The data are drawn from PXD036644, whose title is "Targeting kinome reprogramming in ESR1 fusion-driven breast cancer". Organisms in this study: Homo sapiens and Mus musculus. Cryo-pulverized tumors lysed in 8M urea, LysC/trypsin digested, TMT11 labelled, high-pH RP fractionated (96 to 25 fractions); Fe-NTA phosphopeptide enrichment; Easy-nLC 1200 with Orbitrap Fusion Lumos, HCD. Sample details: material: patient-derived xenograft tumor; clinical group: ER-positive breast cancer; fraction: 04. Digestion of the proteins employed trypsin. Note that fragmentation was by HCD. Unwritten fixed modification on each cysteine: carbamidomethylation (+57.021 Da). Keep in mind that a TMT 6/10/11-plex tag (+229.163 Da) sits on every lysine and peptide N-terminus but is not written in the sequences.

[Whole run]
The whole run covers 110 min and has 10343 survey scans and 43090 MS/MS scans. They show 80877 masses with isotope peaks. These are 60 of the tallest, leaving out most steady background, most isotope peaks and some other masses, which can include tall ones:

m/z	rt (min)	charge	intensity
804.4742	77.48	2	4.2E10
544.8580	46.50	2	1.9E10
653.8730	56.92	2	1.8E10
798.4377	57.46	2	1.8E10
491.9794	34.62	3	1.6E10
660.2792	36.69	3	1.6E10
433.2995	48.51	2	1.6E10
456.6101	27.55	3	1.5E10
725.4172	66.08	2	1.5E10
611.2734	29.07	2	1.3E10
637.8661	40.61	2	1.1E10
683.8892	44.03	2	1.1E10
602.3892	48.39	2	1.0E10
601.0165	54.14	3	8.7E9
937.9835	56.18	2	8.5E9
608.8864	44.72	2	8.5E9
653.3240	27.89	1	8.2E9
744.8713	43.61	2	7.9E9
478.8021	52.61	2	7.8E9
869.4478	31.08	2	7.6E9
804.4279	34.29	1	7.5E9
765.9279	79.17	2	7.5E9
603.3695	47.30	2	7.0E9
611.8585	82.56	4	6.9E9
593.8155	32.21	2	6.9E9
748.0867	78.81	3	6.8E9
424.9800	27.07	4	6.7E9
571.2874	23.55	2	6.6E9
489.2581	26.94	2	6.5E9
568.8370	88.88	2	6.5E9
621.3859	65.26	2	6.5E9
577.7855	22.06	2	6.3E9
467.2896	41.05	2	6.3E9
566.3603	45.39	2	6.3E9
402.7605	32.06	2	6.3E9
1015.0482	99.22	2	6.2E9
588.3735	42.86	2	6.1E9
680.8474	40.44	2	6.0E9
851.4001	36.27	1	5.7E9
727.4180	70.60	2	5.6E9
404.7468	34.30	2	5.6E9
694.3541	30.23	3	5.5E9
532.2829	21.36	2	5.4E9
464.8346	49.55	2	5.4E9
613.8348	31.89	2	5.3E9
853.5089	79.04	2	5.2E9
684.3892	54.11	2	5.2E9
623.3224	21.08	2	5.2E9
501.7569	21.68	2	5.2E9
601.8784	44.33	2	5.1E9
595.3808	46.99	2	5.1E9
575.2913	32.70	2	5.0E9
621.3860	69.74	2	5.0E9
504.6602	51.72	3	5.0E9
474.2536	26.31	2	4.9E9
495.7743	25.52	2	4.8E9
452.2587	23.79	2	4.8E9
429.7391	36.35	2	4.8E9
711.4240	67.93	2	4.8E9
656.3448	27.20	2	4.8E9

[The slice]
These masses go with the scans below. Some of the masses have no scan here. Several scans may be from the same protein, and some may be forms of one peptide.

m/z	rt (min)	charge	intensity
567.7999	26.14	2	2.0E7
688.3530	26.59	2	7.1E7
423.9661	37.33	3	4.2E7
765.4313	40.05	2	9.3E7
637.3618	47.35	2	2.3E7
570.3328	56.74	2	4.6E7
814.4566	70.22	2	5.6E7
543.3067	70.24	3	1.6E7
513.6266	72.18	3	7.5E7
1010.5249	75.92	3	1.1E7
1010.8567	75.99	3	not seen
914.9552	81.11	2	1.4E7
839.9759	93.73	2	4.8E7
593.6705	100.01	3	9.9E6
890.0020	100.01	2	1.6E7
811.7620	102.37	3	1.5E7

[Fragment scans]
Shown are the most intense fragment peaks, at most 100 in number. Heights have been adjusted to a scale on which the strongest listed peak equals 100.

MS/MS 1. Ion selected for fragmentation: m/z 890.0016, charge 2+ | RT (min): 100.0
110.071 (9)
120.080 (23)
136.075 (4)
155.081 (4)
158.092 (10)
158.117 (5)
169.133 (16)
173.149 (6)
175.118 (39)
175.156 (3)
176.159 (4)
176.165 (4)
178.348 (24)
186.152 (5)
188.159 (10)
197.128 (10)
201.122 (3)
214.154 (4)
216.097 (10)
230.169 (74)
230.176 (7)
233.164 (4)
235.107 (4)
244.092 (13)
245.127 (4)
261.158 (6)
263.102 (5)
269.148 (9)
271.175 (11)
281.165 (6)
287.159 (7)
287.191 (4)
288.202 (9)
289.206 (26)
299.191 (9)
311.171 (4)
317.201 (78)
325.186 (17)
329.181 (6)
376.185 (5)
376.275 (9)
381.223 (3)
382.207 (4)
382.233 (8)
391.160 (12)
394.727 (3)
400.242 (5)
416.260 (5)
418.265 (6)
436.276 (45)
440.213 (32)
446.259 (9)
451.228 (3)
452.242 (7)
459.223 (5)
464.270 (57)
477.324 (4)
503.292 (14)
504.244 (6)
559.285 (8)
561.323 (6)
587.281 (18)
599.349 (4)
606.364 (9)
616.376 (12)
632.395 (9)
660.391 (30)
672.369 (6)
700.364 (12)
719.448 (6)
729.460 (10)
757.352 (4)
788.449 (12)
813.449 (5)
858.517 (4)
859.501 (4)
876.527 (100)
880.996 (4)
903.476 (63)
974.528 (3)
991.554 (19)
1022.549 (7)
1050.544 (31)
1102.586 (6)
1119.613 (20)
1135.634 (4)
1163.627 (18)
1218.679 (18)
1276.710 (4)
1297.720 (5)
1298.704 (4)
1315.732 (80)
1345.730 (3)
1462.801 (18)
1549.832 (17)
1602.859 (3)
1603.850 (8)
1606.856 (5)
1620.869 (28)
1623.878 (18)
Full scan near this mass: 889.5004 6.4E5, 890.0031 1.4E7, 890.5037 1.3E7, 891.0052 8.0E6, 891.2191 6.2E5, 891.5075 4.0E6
Top candidate: SFPVQDFLLSQLR, 99%
Marked peaks: imm(F) at 120.080 | y1-NH3 at 158.092 | int PV-CO at 169.133 | y1 at 175.118 | int PV at 197.128 | int LS at 201.122 | int SQ at 216.097 | intact tag at 230.169 | int FL-CO at 233.164 | int DF-CO at 235.107 | int QD at 244.092 | int FP at 245.127 | int FL at 261.158 | int DF at 263.102 | y2-NH3 at 271.175 | y2 at 288.202 | a1 at 289.206 | int LSQ-H2O at 311.171 | b1 at 317.201 | int PVQ at 325.186 | int LSQ at 329.181 | int DFL at 376.185 | int QDF at 391.160 | y3 at 416.260 | a2 at 436.276 | int PVQD at 440.213 | b2-H2O at 446.259 | b2 at 464.270 | y4 at 503.292 | int QDFL at 504.244 | b3 at 561.323 | int PVQDF at 587.281 | y5-NH3 at 599.349 | y5 at 616.376 | a4 at 632.395 | b4 at 660.391 | int PVQDFL at 700.364 | y6 at 729.460 | b5 at 788.449 | y7-H2O at 858.517 | y7-NH3 at 859.501 | y7 at 876.527 | prec-H2O++ at 880.996 | b6 at 903.476 | y8-NH3 at 974.528 | y8 at 991.554 | a7 at 1022.549 | b7 at 1050.544 | y9-NH3 at 1102.586 | y9 at 1119.613 | a8 at 1135.634 | b8 at 1163.627 | y10 at 1218.679 | b9 at 1276.710 | y11-H2O at 1297.720 | y11-NH3 at 1298.704 | y11 at 1315.732 | b10-H2O at 1345.730 | y12 at 1462.801

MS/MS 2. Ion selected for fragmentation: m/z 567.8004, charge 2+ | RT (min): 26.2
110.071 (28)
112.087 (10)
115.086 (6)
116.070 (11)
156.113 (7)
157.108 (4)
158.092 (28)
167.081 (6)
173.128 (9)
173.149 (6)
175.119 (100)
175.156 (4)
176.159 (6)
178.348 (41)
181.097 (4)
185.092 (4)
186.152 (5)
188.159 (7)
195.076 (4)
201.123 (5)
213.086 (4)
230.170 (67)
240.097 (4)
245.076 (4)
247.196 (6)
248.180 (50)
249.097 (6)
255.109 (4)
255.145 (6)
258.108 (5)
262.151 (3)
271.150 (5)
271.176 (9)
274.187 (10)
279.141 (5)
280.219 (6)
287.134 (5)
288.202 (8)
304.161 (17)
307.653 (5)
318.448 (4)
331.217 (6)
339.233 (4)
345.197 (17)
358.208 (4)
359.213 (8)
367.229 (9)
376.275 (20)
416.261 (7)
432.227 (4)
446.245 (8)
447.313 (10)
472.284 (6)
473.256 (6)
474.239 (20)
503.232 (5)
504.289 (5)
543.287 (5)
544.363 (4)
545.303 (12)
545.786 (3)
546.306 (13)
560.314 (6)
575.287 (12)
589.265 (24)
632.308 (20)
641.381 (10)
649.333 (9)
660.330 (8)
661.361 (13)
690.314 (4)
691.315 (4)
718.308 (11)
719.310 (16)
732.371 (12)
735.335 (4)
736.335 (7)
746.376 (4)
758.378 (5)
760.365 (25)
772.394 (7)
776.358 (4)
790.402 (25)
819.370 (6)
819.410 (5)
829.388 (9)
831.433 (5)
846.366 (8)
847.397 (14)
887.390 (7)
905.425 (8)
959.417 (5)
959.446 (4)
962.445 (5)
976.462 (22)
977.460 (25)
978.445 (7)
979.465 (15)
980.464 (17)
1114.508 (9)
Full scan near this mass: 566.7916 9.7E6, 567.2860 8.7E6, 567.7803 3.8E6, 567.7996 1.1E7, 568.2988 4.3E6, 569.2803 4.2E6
Top candidate: DETGQSLR, 99%
Marked peaks: imm(R-NH3) at 112.087 | y1-H2O at 157.108 | y1-NH3 at 158.092 | y1 at 175.119 | intact tag at 230.170 | y2-NH3 at 271.176 | int TGQ at 287.134 | y2 at 288.202 | b1 at 345.197 | y3-NH3 at 358.208 | a2 at 446.245 | b2 at 474.239 | y5-NH3 at 543.287 | y5 at 560.314 | b3 at 575.287 | b4 at 632.308 | y6 at 661.361 | a5 at 732.371 | b5 at 760.365 | y7-H2O at 772.394 | y7 at 790.402 | b6-H2O at 829.388 | b6 at 847.397

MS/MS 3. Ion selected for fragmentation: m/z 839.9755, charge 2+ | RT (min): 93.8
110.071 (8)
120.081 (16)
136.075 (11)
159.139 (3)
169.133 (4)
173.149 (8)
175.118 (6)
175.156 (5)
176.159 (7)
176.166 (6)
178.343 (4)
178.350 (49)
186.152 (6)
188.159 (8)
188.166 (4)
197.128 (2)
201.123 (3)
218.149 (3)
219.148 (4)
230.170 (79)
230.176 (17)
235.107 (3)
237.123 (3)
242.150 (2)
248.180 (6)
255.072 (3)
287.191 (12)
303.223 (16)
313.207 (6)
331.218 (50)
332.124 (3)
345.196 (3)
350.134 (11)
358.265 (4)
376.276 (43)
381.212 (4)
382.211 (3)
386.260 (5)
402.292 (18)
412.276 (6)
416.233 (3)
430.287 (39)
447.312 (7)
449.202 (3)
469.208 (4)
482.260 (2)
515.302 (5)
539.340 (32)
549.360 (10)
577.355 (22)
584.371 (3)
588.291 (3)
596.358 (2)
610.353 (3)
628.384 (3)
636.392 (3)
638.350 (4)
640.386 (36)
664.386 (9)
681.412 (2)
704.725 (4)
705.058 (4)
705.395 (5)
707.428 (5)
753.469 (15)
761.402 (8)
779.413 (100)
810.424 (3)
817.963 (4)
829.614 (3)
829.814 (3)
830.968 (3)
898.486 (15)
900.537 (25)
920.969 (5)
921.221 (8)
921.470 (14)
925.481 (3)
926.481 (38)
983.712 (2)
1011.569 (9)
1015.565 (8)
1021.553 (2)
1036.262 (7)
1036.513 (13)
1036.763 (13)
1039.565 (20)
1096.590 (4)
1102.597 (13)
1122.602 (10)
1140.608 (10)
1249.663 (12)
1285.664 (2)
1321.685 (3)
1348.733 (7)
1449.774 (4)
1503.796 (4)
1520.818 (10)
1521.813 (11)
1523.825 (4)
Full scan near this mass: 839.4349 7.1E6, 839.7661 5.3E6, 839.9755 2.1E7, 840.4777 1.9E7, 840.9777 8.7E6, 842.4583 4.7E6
Top candidate: TVFSDFLTYK, 99%
Marked peaks: imm(F) at 120.081 | imm(Y) at 136.075 | intact tag at 230.170 | int FS at 235.107 | a1 at 303.223 | b1 at 331.218 | int FSD-H2O at 332.124 | int FSD at 350.134 | y1-H2O at 358.265 | y1 at 376.276 | a2 at 402.292 | b2-H2O at 412.276 | b2 at 430.287 | int VFSD at 449.202 | y2 at 539.340 | a3 at 549.360 | b3 at 577.355 | a4 at 636.392 | y3 at 640.386 | b4 at 664.386 | y4 at 753.469 | b5-H2O at 761.402 | b5 at 779.413 | prec-H2O++ at 830.968 | a6 at 898.486 | y5 at 900.537 | b6 at 926.481 | a7 at 1011.569 | y6 at 1015.565 | b7-H2O at 1021.553 | b7 at 1039.565 | y7 at 1102.597 | b8-H2O at 1122.602 | b8 at 1140.608 | y8 at 1249.663 | b9-H2O at 1285.664 | y9 at 1348.733

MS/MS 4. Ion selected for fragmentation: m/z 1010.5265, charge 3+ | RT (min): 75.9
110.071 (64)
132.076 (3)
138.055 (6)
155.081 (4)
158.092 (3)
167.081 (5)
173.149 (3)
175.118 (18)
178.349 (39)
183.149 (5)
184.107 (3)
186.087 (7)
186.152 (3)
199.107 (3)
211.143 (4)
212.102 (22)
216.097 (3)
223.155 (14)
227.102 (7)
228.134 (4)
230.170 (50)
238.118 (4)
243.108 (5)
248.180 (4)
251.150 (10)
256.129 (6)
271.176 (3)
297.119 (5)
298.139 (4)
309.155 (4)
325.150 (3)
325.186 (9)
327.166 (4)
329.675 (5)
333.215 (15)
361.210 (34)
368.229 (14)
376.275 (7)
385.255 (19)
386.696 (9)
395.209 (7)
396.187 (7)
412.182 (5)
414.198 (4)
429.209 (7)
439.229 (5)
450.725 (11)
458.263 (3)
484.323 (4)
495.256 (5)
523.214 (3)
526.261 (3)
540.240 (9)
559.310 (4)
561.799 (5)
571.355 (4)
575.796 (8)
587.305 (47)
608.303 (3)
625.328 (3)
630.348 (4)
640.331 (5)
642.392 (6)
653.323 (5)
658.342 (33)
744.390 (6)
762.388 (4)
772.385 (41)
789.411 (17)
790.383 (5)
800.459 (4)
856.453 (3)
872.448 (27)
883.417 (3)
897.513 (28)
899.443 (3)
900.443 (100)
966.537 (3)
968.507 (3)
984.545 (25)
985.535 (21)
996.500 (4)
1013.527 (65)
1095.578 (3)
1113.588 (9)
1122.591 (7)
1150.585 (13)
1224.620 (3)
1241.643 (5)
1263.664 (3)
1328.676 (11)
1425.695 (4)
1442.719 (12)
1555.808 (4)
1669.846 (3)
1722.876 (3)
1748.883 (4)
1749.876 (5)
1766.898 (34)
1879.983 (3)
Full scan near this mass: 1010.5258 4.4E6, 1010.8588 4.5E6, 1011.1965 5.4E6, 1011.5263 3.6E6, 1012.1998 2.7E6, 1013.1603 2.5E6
Top candidate: MPEANQLHLPNLNSQESPGTASVPLR, 99%
Marked peaks: imm(H) at 110.071 | int PG at 155.081 | y1-NH3 at 158.092 | y1 at 175.118 | int LP-CO at 183.149 | int PN-CO at 184.107 | int AN at 186.087 | int PE-CO at 199.107 | int LP at 211.143 | int PN at 212.102 | int SQ at 216.097 | int LH-CO at 223.155 | int PE at 227.102 | int NL at 228.134 | intact tag at 230.170 | int PGT-H2O at 238.118 | int NQ at 243.108 | int LH at 251.150 | int PGT at 256.129 | y2-NH3 at 271.176 | int PEA at 298.139 | int LPN at 325.186 | int PGTA at 327.166 | a1 at 333.215 | b1 at 361.210 | y3-NH3 at 368.229 | y3 at 385.255 | int PEAN at 412.182 | int PGTAS at 414.198 | int NLNS at 429.209 | int PNLN at 439.229 | b2 at 458.263 | y4 at 484.323 | int PNLNS at 526.261 | int PEANQ at 540.240 | a3 at 559.310 | y5 at 571.355 | b8++ at 575.796 | b3 at 587.305 | a4 at 630.348 | b4-H2O at 640.331 | y6 at 642.392 | int PEANQL at 653.323 | b4 at 658.342 | a5 at 744.390 | b5 at 772.385 | y8 at 800.459 | a6 at 872.448 | b6-NH3 at 883.417 | y9 at 897.513 | b6 at 900.443 | y10-H2O at 966.537 | y10 at 984.545 | a7 at 985.535 | b7-NH3 at 996.500 | b7 at 1013.527 | y11-H2O at 1095.578 | y11 at 1113.588 | a8 at 1122.591 | b8 at 1150.585 | y12-NH3 at 1224.620 | y12 at 1241.643 | b9 at 1263.664 | y13 at 1328.676 | y14-NH3 at 1425.695 | y14 at 1442.719 | y15 at 1555.808 | y16 at 1669.846 | y17-H2O at 1748.883 | y17-NH3 at 1749.876 | y17 at 1766.898 | y18 at 1879.983

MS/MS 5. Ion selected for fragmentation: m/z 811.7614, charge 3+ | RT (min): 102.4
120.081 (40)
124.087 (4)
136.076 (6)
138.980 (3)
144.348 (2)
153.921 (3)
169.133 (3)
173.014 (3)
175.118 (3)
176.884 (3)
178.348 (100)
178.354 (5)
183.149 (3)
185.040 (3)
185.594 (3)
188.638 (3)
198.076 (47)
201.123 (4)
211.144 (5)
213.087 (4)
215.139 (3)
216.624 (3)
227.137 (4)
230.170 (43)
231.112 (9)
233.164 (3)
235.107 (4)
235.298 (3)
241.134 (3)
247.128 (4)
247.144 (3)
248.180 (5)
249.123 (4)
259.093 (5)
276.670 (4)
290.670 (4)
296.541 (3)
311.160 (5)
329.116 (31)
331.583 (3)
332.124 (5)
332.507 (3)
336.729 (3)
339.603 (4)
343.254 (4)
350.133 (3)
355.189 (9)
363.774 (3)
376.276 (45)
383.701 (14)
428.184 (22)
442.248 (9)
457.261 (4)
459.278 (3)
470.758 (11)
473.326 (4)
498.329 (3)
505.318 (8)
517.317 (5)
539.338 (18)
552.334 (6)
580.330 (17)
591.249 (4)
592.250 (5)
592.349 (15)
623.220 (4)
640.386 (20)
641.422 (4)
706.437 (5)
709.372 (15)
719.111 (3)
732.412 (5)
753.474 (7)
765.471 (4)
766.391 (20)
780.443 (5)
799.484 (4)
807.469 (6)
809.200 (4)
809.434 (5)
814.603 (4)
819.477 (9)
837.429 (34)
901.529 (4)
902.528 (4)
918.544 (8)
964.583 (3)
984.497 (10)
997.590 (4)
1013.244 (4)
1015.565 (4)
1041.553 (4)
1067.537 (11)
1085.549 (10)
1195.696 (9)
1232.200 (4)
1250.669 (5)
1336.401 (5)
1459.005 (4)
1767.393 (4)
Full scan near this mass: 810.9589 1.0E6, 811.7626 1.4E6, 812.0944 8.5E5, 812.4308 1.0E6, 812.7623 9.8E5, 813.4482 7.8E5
Relative to scan 3, this peptide measures about 754.33 Da heavier. Recurring here: that scan's y1, y2, y3, y4 and y6. Moved by the same mass: scan 3's b1 to 1085.549 (b9 here).
Top candidate: N[Ammonia-loss]GPVEGAFTVFSDFLTYK, 70%
Marked peaks: imm(F) at 120.081 | imm(Y) at 136.076 | intact tag at 230.170 | int FSD-H2O at 332.124 | int FSD at 350.133 | y1 at 376.276 | y2 at 539.338 | a4 at 552.334 | b4 at 580.330 | y3 at 640.386 | b5 at 709.372 | y4 at 753.474 | b6 at 766.391 | a7 at 809.434 | b7 at 837.429 | b8 at 984.497 | y6 at 1015.565 | b9-H2O at 1067.537 | b9 at 1085.549

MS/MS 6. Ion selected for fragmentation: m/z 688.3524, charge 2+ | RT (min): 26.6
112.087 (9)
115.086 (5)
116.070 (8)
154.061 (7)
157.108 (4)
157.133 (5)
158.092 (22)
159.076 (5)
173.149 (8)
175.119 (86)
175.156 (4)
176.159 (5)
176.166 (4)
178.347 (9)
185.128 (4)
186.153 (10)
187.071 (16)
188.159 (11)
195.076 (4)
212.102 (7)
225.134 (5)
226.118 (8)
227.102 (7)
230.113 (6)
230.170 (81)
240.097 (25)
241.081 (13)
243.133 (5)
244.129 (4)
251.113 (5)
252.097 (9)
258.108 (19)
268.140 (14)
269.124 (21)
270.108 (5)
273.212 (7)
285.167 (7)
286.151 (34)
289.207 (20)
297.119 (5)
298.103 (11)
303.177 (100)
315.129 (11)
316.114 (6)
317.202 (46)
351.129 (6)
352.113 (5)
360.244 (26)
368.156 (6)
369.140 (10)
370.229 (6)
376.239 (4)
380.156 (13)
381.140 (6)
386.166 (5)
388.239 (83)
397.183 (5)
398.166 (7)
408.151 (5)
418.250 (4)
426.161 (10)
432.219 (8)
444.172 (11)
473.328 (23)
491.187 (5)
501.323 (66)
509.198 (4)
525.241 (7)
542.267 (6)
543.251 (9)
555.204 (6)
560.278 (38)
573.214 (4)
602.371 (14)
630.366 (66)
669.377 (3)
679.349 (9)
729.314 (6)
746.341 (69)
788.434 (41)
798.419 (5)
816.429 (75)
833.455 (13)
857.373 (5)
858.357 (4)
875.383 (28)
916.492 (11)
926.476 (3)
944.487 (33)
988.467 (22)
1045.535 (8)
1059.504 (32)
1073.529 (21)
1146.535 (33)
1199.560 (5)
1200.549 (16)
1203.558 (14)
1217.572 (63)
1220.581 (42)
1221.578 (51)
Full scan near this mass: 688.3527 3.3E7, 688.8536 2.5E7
Top candidate: SAIEGEQEQR, 99%
Marked peaks: imm(R-NH3) at 112.087 | y1-H2O at 157.108 | int AI-CO at 157.133 | y1-NH3 at 158.092 | int EG-CO at 159.076 | y1 at 175.119 | int AI at 185.128 | int EG at 187.071 | int EQ-CO at 230.113 | intact tag at 230.170 | int EQ-H2O at 240.097 | int IE at 243.133 | int EQ at 258.108 | y2-H2O at 285.167 | y2-NH3 at 286.151 | a1 at 289.207 | int GEQ-H2O at 297.119 | int EGE-H2O at 298.103 | y2 at 303.177 | int GEQ at 315.129 | int EGE at 316.114 | b1 at 317.202 | a2 at 360.244 | int QEQ-H2O at 368.156 | b2-H2O at 370.229 | int QEQ at 386.166 | b2 at 388.239 | y3 at 432.219 | int EGEQ at 444.172 | a3 at 473.328 | b3 at 501.323 | y4-H2O at 542.267 | y4-NH3 at 543.251 | y4 at 560.278 | a4 at 602.371 | b4 at 630.366 | b5-H2O at 669.377 | prec-H2O++ at 679.349 | y6-NH3 at 729.314 | y6 at 746.341 | a6 at 788.434 | b6-H2O at 798.419 | b6 at 816.429 | y7-H2O at 857.373 | y7-NH3 at 858.357 | y7 at 875.383 | a7 at 916.492 | b7-H2O at 926.476 | b7 at 944.487 | y8 at 988.467 | a8 at 1045.535 | y9 at 1059.504 | b8 at 1073.529

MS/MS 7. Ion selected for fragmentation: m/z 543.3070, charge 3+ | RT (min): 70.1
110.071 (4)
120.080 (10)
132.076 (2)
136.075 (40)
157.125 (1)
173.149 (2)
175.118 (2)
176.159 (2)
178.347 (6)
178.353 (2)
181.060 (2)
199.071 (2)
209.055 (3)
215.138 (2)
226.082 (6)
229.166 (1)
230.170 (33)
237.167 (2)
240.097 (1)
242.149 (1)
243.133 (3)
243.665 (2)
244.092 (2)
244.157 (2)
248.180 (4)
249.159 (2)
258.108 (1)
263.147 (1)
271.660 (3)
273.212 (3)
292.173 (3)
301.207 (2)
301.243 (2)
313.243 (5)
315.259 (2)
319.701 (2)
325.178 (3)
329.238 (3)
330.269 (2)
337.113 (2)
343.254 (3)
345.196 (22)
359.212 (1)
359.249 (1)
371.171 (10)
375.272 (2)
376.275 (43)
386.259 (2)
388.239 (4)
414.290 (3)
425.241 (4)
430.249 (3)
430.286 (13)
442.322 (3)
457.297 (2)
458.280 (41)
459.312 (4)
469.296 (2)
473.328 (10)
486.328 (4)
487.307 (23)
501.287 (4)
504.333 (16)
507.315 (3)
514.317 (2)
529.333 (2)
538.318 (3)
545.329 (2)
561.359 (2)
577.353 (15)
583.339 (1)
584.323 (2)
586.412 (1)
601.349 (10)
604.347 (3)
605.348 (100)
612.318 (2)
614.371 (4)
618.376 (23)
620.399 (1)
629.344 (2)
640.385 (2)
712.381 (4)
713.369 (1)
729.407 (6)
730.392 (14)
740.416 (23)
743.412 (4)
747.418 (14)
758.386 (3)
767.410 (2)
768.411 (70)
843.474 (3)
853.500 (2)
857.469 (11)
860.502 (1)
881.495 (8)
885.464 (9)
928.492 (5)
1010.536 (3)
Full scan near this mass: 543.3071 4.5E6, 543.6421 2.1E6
Top candidate: DIFYIENQK, 99%
Marked peaks: imm(F) at 120.080 | imm(Y) at 136.075 | int IE-CO at 215.138 | int EN-H2O at 226.082 | intact tag at 230.170 | int IE at 243.133 | int EN at 244.092 | y2-NH3++ at 244.157 | b1 at 345.196 | y1-NH3 at 359.249 | y1 at 376.275 | a2 at 430.286 | b2 at 458.280 | y2-NH3 at 487.307 | y2 at 504.333 | a3 at 577.353 | y3-NH3 at 601.349 | b3 at 605.348 | y3 at 618.376 | y4-H2O at 729.407 | y4-NH3 at 730.392 | a4 at 740.416 | y4 at 747.418 | b4 at 768.411 | y5-NH3 at 843.474 | a5 at 853.500 | y5 at 860.502 | b5 at 881.495 | b6 at 1010.536

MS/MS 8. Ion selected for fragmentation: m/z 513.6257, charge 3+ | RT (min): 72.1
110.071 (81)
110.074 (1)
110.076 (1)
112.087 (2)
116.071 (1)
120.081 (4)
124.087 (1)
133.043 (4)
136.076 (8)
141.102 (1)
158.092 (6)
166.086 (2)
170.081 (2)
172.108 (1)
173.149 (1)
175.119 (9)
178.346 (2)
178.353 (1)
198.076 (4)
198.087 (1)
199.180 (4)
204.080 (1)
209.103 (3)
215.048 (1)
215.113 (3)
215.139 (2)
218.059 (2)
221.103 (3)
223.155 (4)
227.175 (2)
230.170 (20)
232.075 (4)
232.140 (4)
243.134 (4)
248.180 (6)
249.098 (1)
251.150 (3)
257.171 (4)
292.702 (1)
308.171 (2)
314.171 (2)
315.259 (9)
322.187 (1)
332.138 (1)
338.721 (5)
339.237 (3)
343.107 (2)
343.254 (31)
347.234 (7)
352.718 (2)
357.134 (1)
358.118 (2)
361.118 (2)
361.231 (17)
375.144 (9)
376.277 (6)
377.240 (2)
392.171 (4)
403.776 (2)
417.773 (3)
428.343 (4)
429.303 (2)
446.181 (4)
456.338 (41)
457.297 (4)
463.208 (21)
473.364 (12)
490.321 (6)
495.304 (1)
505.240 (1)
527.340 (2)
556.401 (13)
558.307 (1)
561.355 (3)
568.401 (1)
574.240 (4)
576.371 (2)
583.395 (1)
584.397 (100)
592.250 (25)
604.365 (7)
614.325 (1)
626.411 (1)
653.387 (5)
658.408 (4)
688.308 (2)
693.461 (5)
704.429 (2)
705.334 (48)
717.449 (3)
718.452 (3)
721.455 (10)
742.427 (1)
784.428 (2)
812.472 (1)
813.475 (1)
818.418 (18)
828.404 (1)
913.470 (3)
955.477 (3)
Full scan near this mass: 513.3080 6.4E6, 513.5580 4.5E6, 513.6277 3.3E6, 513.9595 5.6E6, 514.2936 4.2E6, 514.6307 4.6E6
Top candidate: LLQHLLEACGR, 99%
Marked peaks: imm(H) at 110.071 | imm(R-NH3) at 112.087 | imm(C(cam)) at 133.043 | y1-NH3 at 158.092 | y1 at 175.119 | int LL-CO at 199.180 | int AC-CO at 204.080 | y2-NH3 at 215.113 | int LE-CO at 215.139 | int CG at 218.059 | int HL-CO at 223.155 | int LL at 227.175 | intact tag at 230.170 | int AC at 232.075 | y2 at 232.140 | int LE at 243.134 | int HL at 251.150 | int LEA at 314.171 | a1 at 315.259 | int EAC-H2O at 343.107 | b1 at 343.254 | b4-NH3++ at 352.718 | int EAC at 361.118 | b4++ at 361.231 | y3-NH3 at 375.144 | y3 at 392.171 | b5++ at 417.773 | a2 at 428.343 | y4-NH3 at 446.181 | b2 at 456.338 | y4 at 463.208 | a3 at 556.401 | y5-H2O at 574.240 | b3 at 584.397 | y5 at 592.250 | y6-NH3 at 688.308 | a4 at 693.461 | b4-NH3 at 704.429 | y6 at 705.334 | b4 at 721.455 | y7 at 818.418 | y8 at 955.477

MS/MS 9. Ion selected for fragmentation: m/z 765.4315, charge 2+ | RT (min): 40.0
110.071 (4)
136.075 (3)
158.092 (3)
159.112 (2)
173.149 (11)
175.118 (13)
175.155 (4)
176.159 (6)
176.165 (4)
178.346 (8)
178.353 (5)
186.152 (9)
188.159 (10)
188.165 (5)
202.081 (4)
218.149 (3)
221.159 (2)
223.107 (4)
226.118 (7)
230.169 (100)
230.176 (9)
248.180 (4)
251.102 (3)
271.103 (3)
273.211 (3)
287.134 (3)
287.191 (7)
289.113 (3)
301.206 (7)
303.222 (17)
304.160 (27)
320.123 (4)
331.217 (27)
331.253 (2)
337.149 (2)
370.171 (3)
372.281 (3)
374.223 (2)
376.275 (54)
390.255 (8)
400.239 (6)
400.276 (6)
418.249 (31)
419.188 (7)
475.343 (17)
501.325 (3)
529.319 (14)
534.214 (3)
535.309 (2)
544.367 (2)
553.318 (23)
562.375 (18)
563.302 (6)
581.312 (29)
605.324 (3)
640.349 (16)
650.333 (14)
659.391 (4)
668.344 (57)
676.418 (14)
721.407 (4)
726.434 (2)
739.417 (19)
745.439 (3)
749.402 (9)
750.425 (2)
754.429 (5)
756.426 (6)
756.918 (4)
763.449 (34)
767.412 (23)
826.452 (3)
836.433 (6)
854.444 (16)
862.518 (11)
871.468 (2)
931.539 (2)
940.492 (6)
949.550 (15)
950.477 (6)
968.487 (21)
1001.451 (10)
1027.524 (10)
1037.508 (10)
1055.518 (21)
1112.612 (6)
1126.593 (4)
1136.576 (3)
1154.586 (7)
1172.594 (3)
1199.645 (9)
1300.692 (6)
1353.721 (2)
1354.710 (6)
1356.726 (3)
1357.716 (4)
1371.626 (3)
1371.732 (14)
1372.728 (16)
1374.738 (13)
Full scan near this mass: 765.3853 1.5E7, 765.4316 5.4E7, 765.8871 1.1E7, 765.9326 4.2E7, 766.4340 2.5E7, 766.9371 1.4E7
Top candidate: TSYSVSNSVK, 99%
Marked peaks: imm(Y) at 136.075 | int SN at 202.081 | int SY-CO at 223.107 | intact tag at 230.169 | int SY at 251.102 | int SNS-H2O at 271.103 | int SNS at 289.113 | a1 at 303.222 | b1 at 331.217 | y1 at 376.275 | a2 at 390.255 | b2-H2O at 400.239 | b2 at 418.249 | y2 at 475.343 | y3-H2O at 544.367 | a3 at 553.318 | y3 at 562.375 | b3-H2O at 563.302 | b3 at 581.312 | a4 at 640.349 | b4-H2O at 650.333 | y4-NH3 at 659.391 | b4 at 668.344 | y4 at 676.418 | a5 at 739.417 | y5-H2O at 745.439 | b5-H2O at 749.402 | prec-H2O++ at 756.426 | prec-NH3++ at 756.918 | y5 at 763.449 | b5 at 767.412 | a6 at 826.452 | b6-H2O at 836.433 | b6 at 854.444 | y6 at 862.518 | y7-H2O at 931.539 | a7 at 940.492 | y7 at 949.550 | b7-H2O at 950.477 | b7 at 968.487 | a8 at 1027.524 | b8-H2O at 1037.508 | b8 at 1055.518 | y8 at 1112.612 | a9 at 1126.593 | b9-H2O at 1136.576 | b9 at 1154.586 | y9 at 1199.645

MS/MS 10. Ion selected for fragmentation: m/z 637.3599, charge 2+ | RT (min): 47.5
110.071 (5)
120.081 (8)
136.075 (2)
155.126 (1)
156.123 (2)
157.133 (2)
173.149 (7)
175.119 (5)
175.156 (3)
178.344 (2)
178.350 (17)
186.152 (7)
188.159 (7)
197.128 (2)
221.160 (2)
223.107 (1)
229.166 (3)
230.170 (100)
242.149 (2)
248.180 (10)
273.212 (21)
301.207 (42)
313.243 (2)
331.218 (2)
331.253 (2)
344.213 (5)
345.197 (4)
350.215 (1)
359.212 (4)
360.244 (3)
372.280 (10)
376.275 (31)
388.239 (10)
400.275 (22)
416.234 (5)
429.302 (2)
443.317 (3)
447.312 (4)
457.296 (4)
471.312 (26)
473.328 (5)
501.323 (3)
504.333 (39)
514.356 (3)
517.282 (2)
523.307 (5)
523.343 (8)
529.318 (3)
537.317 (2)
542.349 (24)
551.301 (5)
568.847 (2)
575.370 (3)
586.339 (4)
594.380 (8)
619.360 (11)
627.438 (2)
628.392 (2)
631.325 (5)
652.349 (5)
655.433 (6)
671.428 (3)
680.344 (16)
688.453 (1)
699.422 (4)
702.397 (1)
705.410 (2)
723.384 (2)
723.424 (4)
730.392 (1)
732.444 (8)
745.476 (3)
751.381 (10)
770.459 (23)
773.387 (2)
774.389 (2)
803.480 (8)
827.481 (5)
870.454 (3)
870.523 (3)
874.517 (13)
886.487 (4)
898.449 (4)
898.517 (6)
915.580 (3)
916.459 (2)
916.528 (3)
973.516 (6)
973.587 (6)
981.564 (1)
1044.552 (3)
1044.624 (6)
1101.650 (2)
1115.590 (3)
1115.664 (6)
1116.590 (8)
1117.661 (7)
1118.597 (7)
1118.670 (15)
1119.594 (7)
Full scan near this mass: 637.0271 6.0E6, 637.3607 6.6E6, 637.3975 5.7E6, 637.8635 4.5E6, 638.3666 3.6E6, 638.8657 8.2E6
Top candidate: ASYEAFK, 99%
Marked peaks: imm(F) at 120.081 | imm(Y) at 136.075 | intact tag at 230.170 | a1 at 273.212 | b1 at 301.207 | a2 at 360.244 | y1 at 376.275 | b2 at 388.239 | a3 at 523.307 | y2 at 523.343 | b3 at 551.301 | y3 at 594.380 | a4 at 652.349 | b4 at 680.344 | y4-H2O at 705.410 | a5 at 723.384 | y4 at 723.424 | b5 at 751.381 | a6 at 870.454 | y5 at 886.487 | b6 at 898.449 | y6 at 973.516
Likely co-fragmented peptide: AVAALDGAK [z=2] - b2 at 400.275 | y2 at 447.312 | b3 at 471.312 | y3 at 504.333 | b4 at 542.349 | y4 at 619.360 | b5 at 655.433 | y5 at 732.444 | b6 at 770.459 | y6 at 803.480 | b7 at 827.481 | y7 at 874.517 | b8 at 898.517 | y8 at 973.587

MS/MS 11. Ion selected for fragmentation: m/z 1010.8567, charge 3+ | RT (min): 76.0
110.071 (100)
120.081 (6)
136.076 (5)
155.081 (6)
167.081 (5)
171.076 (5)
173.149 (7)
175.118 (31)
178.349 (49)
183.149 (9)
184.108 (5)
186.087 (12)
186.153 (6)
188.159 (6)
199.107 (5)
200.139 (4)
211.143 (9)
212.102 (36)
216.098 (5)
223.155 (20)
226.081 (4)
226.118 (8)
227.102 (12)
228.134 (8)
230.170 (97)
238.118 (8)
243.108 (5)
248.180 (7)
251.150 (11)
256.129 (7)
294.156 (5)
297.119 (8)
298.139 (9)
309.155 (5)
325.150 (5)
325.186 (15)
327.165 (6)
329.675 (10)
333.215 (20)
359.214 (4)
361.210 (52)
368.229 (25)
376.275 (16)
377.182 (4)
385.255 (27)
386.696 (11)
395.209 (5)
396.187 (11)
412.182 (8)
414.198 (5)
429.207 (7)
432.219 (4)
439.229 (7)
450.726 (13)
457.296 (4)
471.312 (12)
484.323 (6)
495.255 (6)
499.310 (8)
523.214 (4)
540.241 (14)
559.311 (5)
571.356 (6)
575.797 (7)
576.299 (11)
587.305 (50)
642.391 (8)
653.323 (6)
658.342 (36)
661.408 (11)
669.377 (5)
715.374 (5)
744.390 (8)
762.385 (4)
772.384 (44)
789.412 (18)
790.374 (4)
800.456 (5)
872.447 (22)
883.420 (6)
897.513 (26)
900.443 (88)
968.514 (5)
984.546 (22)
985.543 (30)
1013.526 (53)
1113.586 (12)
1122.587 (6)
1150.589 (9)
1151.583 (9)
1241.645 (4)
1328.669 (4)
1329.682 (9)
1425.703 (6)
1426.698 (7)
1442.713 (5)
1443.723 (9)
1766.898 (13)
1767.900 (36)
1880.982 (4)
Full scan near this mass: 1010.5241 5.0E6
Top candidate: MPEANQLHLPNLNSQESPGTASVPLR picked at isotope +1, 60%; or MPEANQLHLPN[Deamidated]LNSQESPGTASVPLR, 20%; or MPEANQLHLPNLN[Deamidated]SQESPGTASVPLR, 5%
Marked peaks (best match): imm(H) at 110.071 | int PG at 155.081 | y1 at 175.118 | int LP-CO at 183.149 | int PN-CO at 184.108 | int AN at 186.087 | int PE-CO at 199.107 | int NL-CO at 200.139 | int LP at 211.143 | int PN at 212.102 | int SQ at 216.098 | int LH-CO at 223.155 | int PE at 227.102 | int NL at 228.134 | intact tag at 230.170 | int PGT-H2O at 238.118 | int NQ at 243.108 | int LH at 251.150 | int PGT at 256.129 | int PEA at 298.139 | int LPN at 325.186 | int PGTA at 327.165 | a1 at 333.215 | b1 at 361.210 | y3-NH3 at 368.229 | y3 at 385.255 | int PEAN at 412.182 | int PGTAS at 414.198 | int NLNS at 429.207 | int PNLN at 439.229 | y4 at 484.323 | int PEANQ at 540.241 | a3 at 559.311 | y5 at 571.356 | b8++ at 575.797 | b8++ isotope at 576.299 | b3 at 587.305 | y6 at 642.391 | int PEANQL at 653.323 | b4 at 658.342 | a5 at 744.390 | b5 at 772.384 | y8 at 800.456 | a6 at 872.447 | b6-NH3 at 883.420 | y9 at 897.513 | b6 at 900.443 | y10 at 984.546 | y10 isotope at 985.543 | b7 at 1013.526 | y11 at 1113.586 | a8 at 1122.587 | b8 at 1150.589 | b8 isotope at 1151.583 | y12 at 1241.645 | y13 at 1328.669 | y13 isotope at 1329.682 | y14-NH3 at 1425.703 | y14-NH3 isotope at 1426.698 | y14 at 1442.713 | y14 isotope at 1443.723 | y17 at 1766.898 | y17 isotope at 1767.900

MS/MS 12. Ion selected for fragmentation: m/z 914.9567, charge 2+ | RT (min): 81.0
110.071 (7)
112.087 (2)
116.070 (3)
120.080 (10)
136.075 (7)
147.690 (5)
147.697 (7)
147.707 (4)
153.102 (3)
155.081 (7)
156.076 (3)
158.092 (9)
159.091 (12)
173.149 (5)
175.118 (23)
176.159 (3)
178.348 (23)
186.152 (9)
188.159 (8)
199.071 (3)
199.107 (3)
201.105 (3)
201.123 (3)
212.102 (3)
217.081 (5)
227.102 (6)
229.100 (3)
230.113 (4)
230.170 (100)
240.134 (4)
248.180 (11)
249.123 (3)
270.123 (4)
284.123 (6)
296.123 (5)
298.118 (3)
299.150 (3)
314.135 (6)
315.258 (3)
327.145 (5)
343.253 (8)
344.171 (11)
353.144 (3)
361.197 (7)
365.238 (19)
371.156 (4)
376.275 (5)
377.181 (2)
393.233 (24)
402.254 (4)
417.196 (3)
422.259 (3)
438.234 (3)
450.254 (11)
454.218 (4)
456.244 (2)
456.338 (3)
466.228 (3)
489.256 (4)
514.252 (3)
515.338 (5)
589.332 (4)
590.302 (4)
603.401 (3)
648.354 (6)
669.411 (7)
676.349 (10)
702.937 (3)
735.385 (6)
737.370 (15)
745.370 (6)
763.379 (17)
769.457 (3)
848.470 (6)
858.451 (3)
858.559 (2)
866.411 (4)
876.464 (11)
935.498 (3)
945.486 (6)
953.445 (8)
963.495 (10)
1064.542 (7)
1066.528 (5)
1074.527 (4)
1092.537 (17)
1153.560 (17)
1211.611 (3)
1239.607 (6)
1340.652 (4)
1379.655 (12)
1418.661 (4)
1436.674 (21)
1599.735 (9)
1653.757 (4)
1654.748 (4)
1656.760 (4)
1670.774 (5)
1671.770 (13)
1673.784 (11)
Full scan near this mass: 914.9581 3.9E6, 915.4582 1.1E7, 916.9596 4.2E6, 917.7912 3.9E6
Top candidate: YGPESLSEFTQWR, 99%
Marked peaks: imm(R-NH3) at 112.087 | imm(F) at 120.080 | imm(Y) at 136.075 | int GP at 155.081 | y1-NH3 at 158.092 | imm(W) at 159.091 | y1 at 175.118 | int ES-H2O at 199.071 | int PE-CO at 199.107 | int SL at 201.123 | int TQ-H2O at 212.102 | int ES at 217.081 | int PE at 227.102 | int TQ at 230.113 | intact tag at 230.170 | int FT at 249.123 | int GPE at 284.123 | int PES-H2O at 296.123 | int PES at 314.135 | y2-NH3 at 344.171 | y2 at 361.197 | a1 at 365.238 | int GPES at 371.156 | int FTQ at 377.181 | b1 at 393.233 | int ESLS at 417.196 | a2 at 422.259 | b2 at 450.254 | y3 at 489.256 | int PESLS at 514.252 | y4 at 590.302 | a4 at 648.354 | b4 at 676.349 | a5 at 735.385 | y5 at 737.370 | b5-H2O at 745.370 | b5 at 763.379 | a6 at 848.470 | b6-H2O at 858.451 | y6 at 866.411 | b6 at 876.464 | a7 at 935.498 | b7-H2O at 945.486 | y7 at 953.445 | b7 at 963.495 | a8 at 1064.542 | y8 at 1066.528 | b8-H2O at 1074.527 | b8 at 1092.537 | y9 at 1153.560 | a9 at 1211.611 | b9 at 1239.607 | b10 at 1340.652 | y11 at 1379.655 | y12-H2O at 1418.661 | y12 at 1436.674

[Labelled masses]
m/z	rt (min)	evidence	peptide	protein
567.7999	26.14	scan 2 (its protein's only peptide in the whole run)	DETGQSLR	Thumpd3 (rests on one peptide)
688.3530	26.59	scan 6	SAIEGEQEQR	P3h3
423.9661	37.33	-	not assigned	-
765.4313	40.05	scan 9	TSYSVSNSVK	Ctsb
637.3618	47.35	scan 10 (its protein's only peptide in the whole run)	ASYEAFK	ING3 (rests on one peptide)
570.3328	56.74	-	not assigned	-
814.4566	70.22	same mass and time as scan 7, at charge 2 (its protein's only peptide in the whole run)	DIFYIENQK	PHAX (rests on one peptide)
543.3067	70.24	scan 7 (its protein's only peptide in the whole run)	DIFYIENQK	PHAX (rests on one peptide)
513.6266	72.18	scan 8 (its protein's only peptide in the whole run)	LLQHLLEACGR	PYCR3 (rests on one peptide)
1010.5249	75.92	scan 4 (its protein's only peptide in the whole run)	MPEANQLHLPNLNSQESPGTASVPLR	LIMCH1 (rests on one peptide)
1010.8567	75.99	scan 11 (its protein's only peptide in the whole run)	MPEANQLHLPNLNSQESPGTASVPLR picked at isotope +1 (modification uncertain)	LIMCH1 (rests on one peptide)
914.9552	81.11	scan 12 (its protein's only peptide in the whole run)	YGPESLSEFTQWR	LRWD1 (rests on one peptide)
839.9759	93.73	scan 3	TVFSDFLTYK	Ctsb
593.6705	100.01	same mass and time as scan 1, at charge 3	SFPVQDFLLSQLR	P3h3
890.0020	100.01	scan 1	SFPVQDFLLSQLR	P3h3
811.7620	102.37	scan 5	N[Ammonia-loss]GPVEGAFTVFSDFLTYK (uncertain)	Ctsb, if the peptide is right

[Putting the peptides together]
- Scans 1 and 6: 2 peptides of Prolyl 3-hydroxylase 3 (P3h3, Q8CG70, Mus musculus). These scans cover residues 304-316 and 563-572 of its 732 residues.
- Scans 3 and 9: 2 peptides of Cathepsin B (Ctsb, P10605, Mus musculus). These scans cover residues 228-237 and 254-263 of its 339 residues. Scan 5 may belong here too.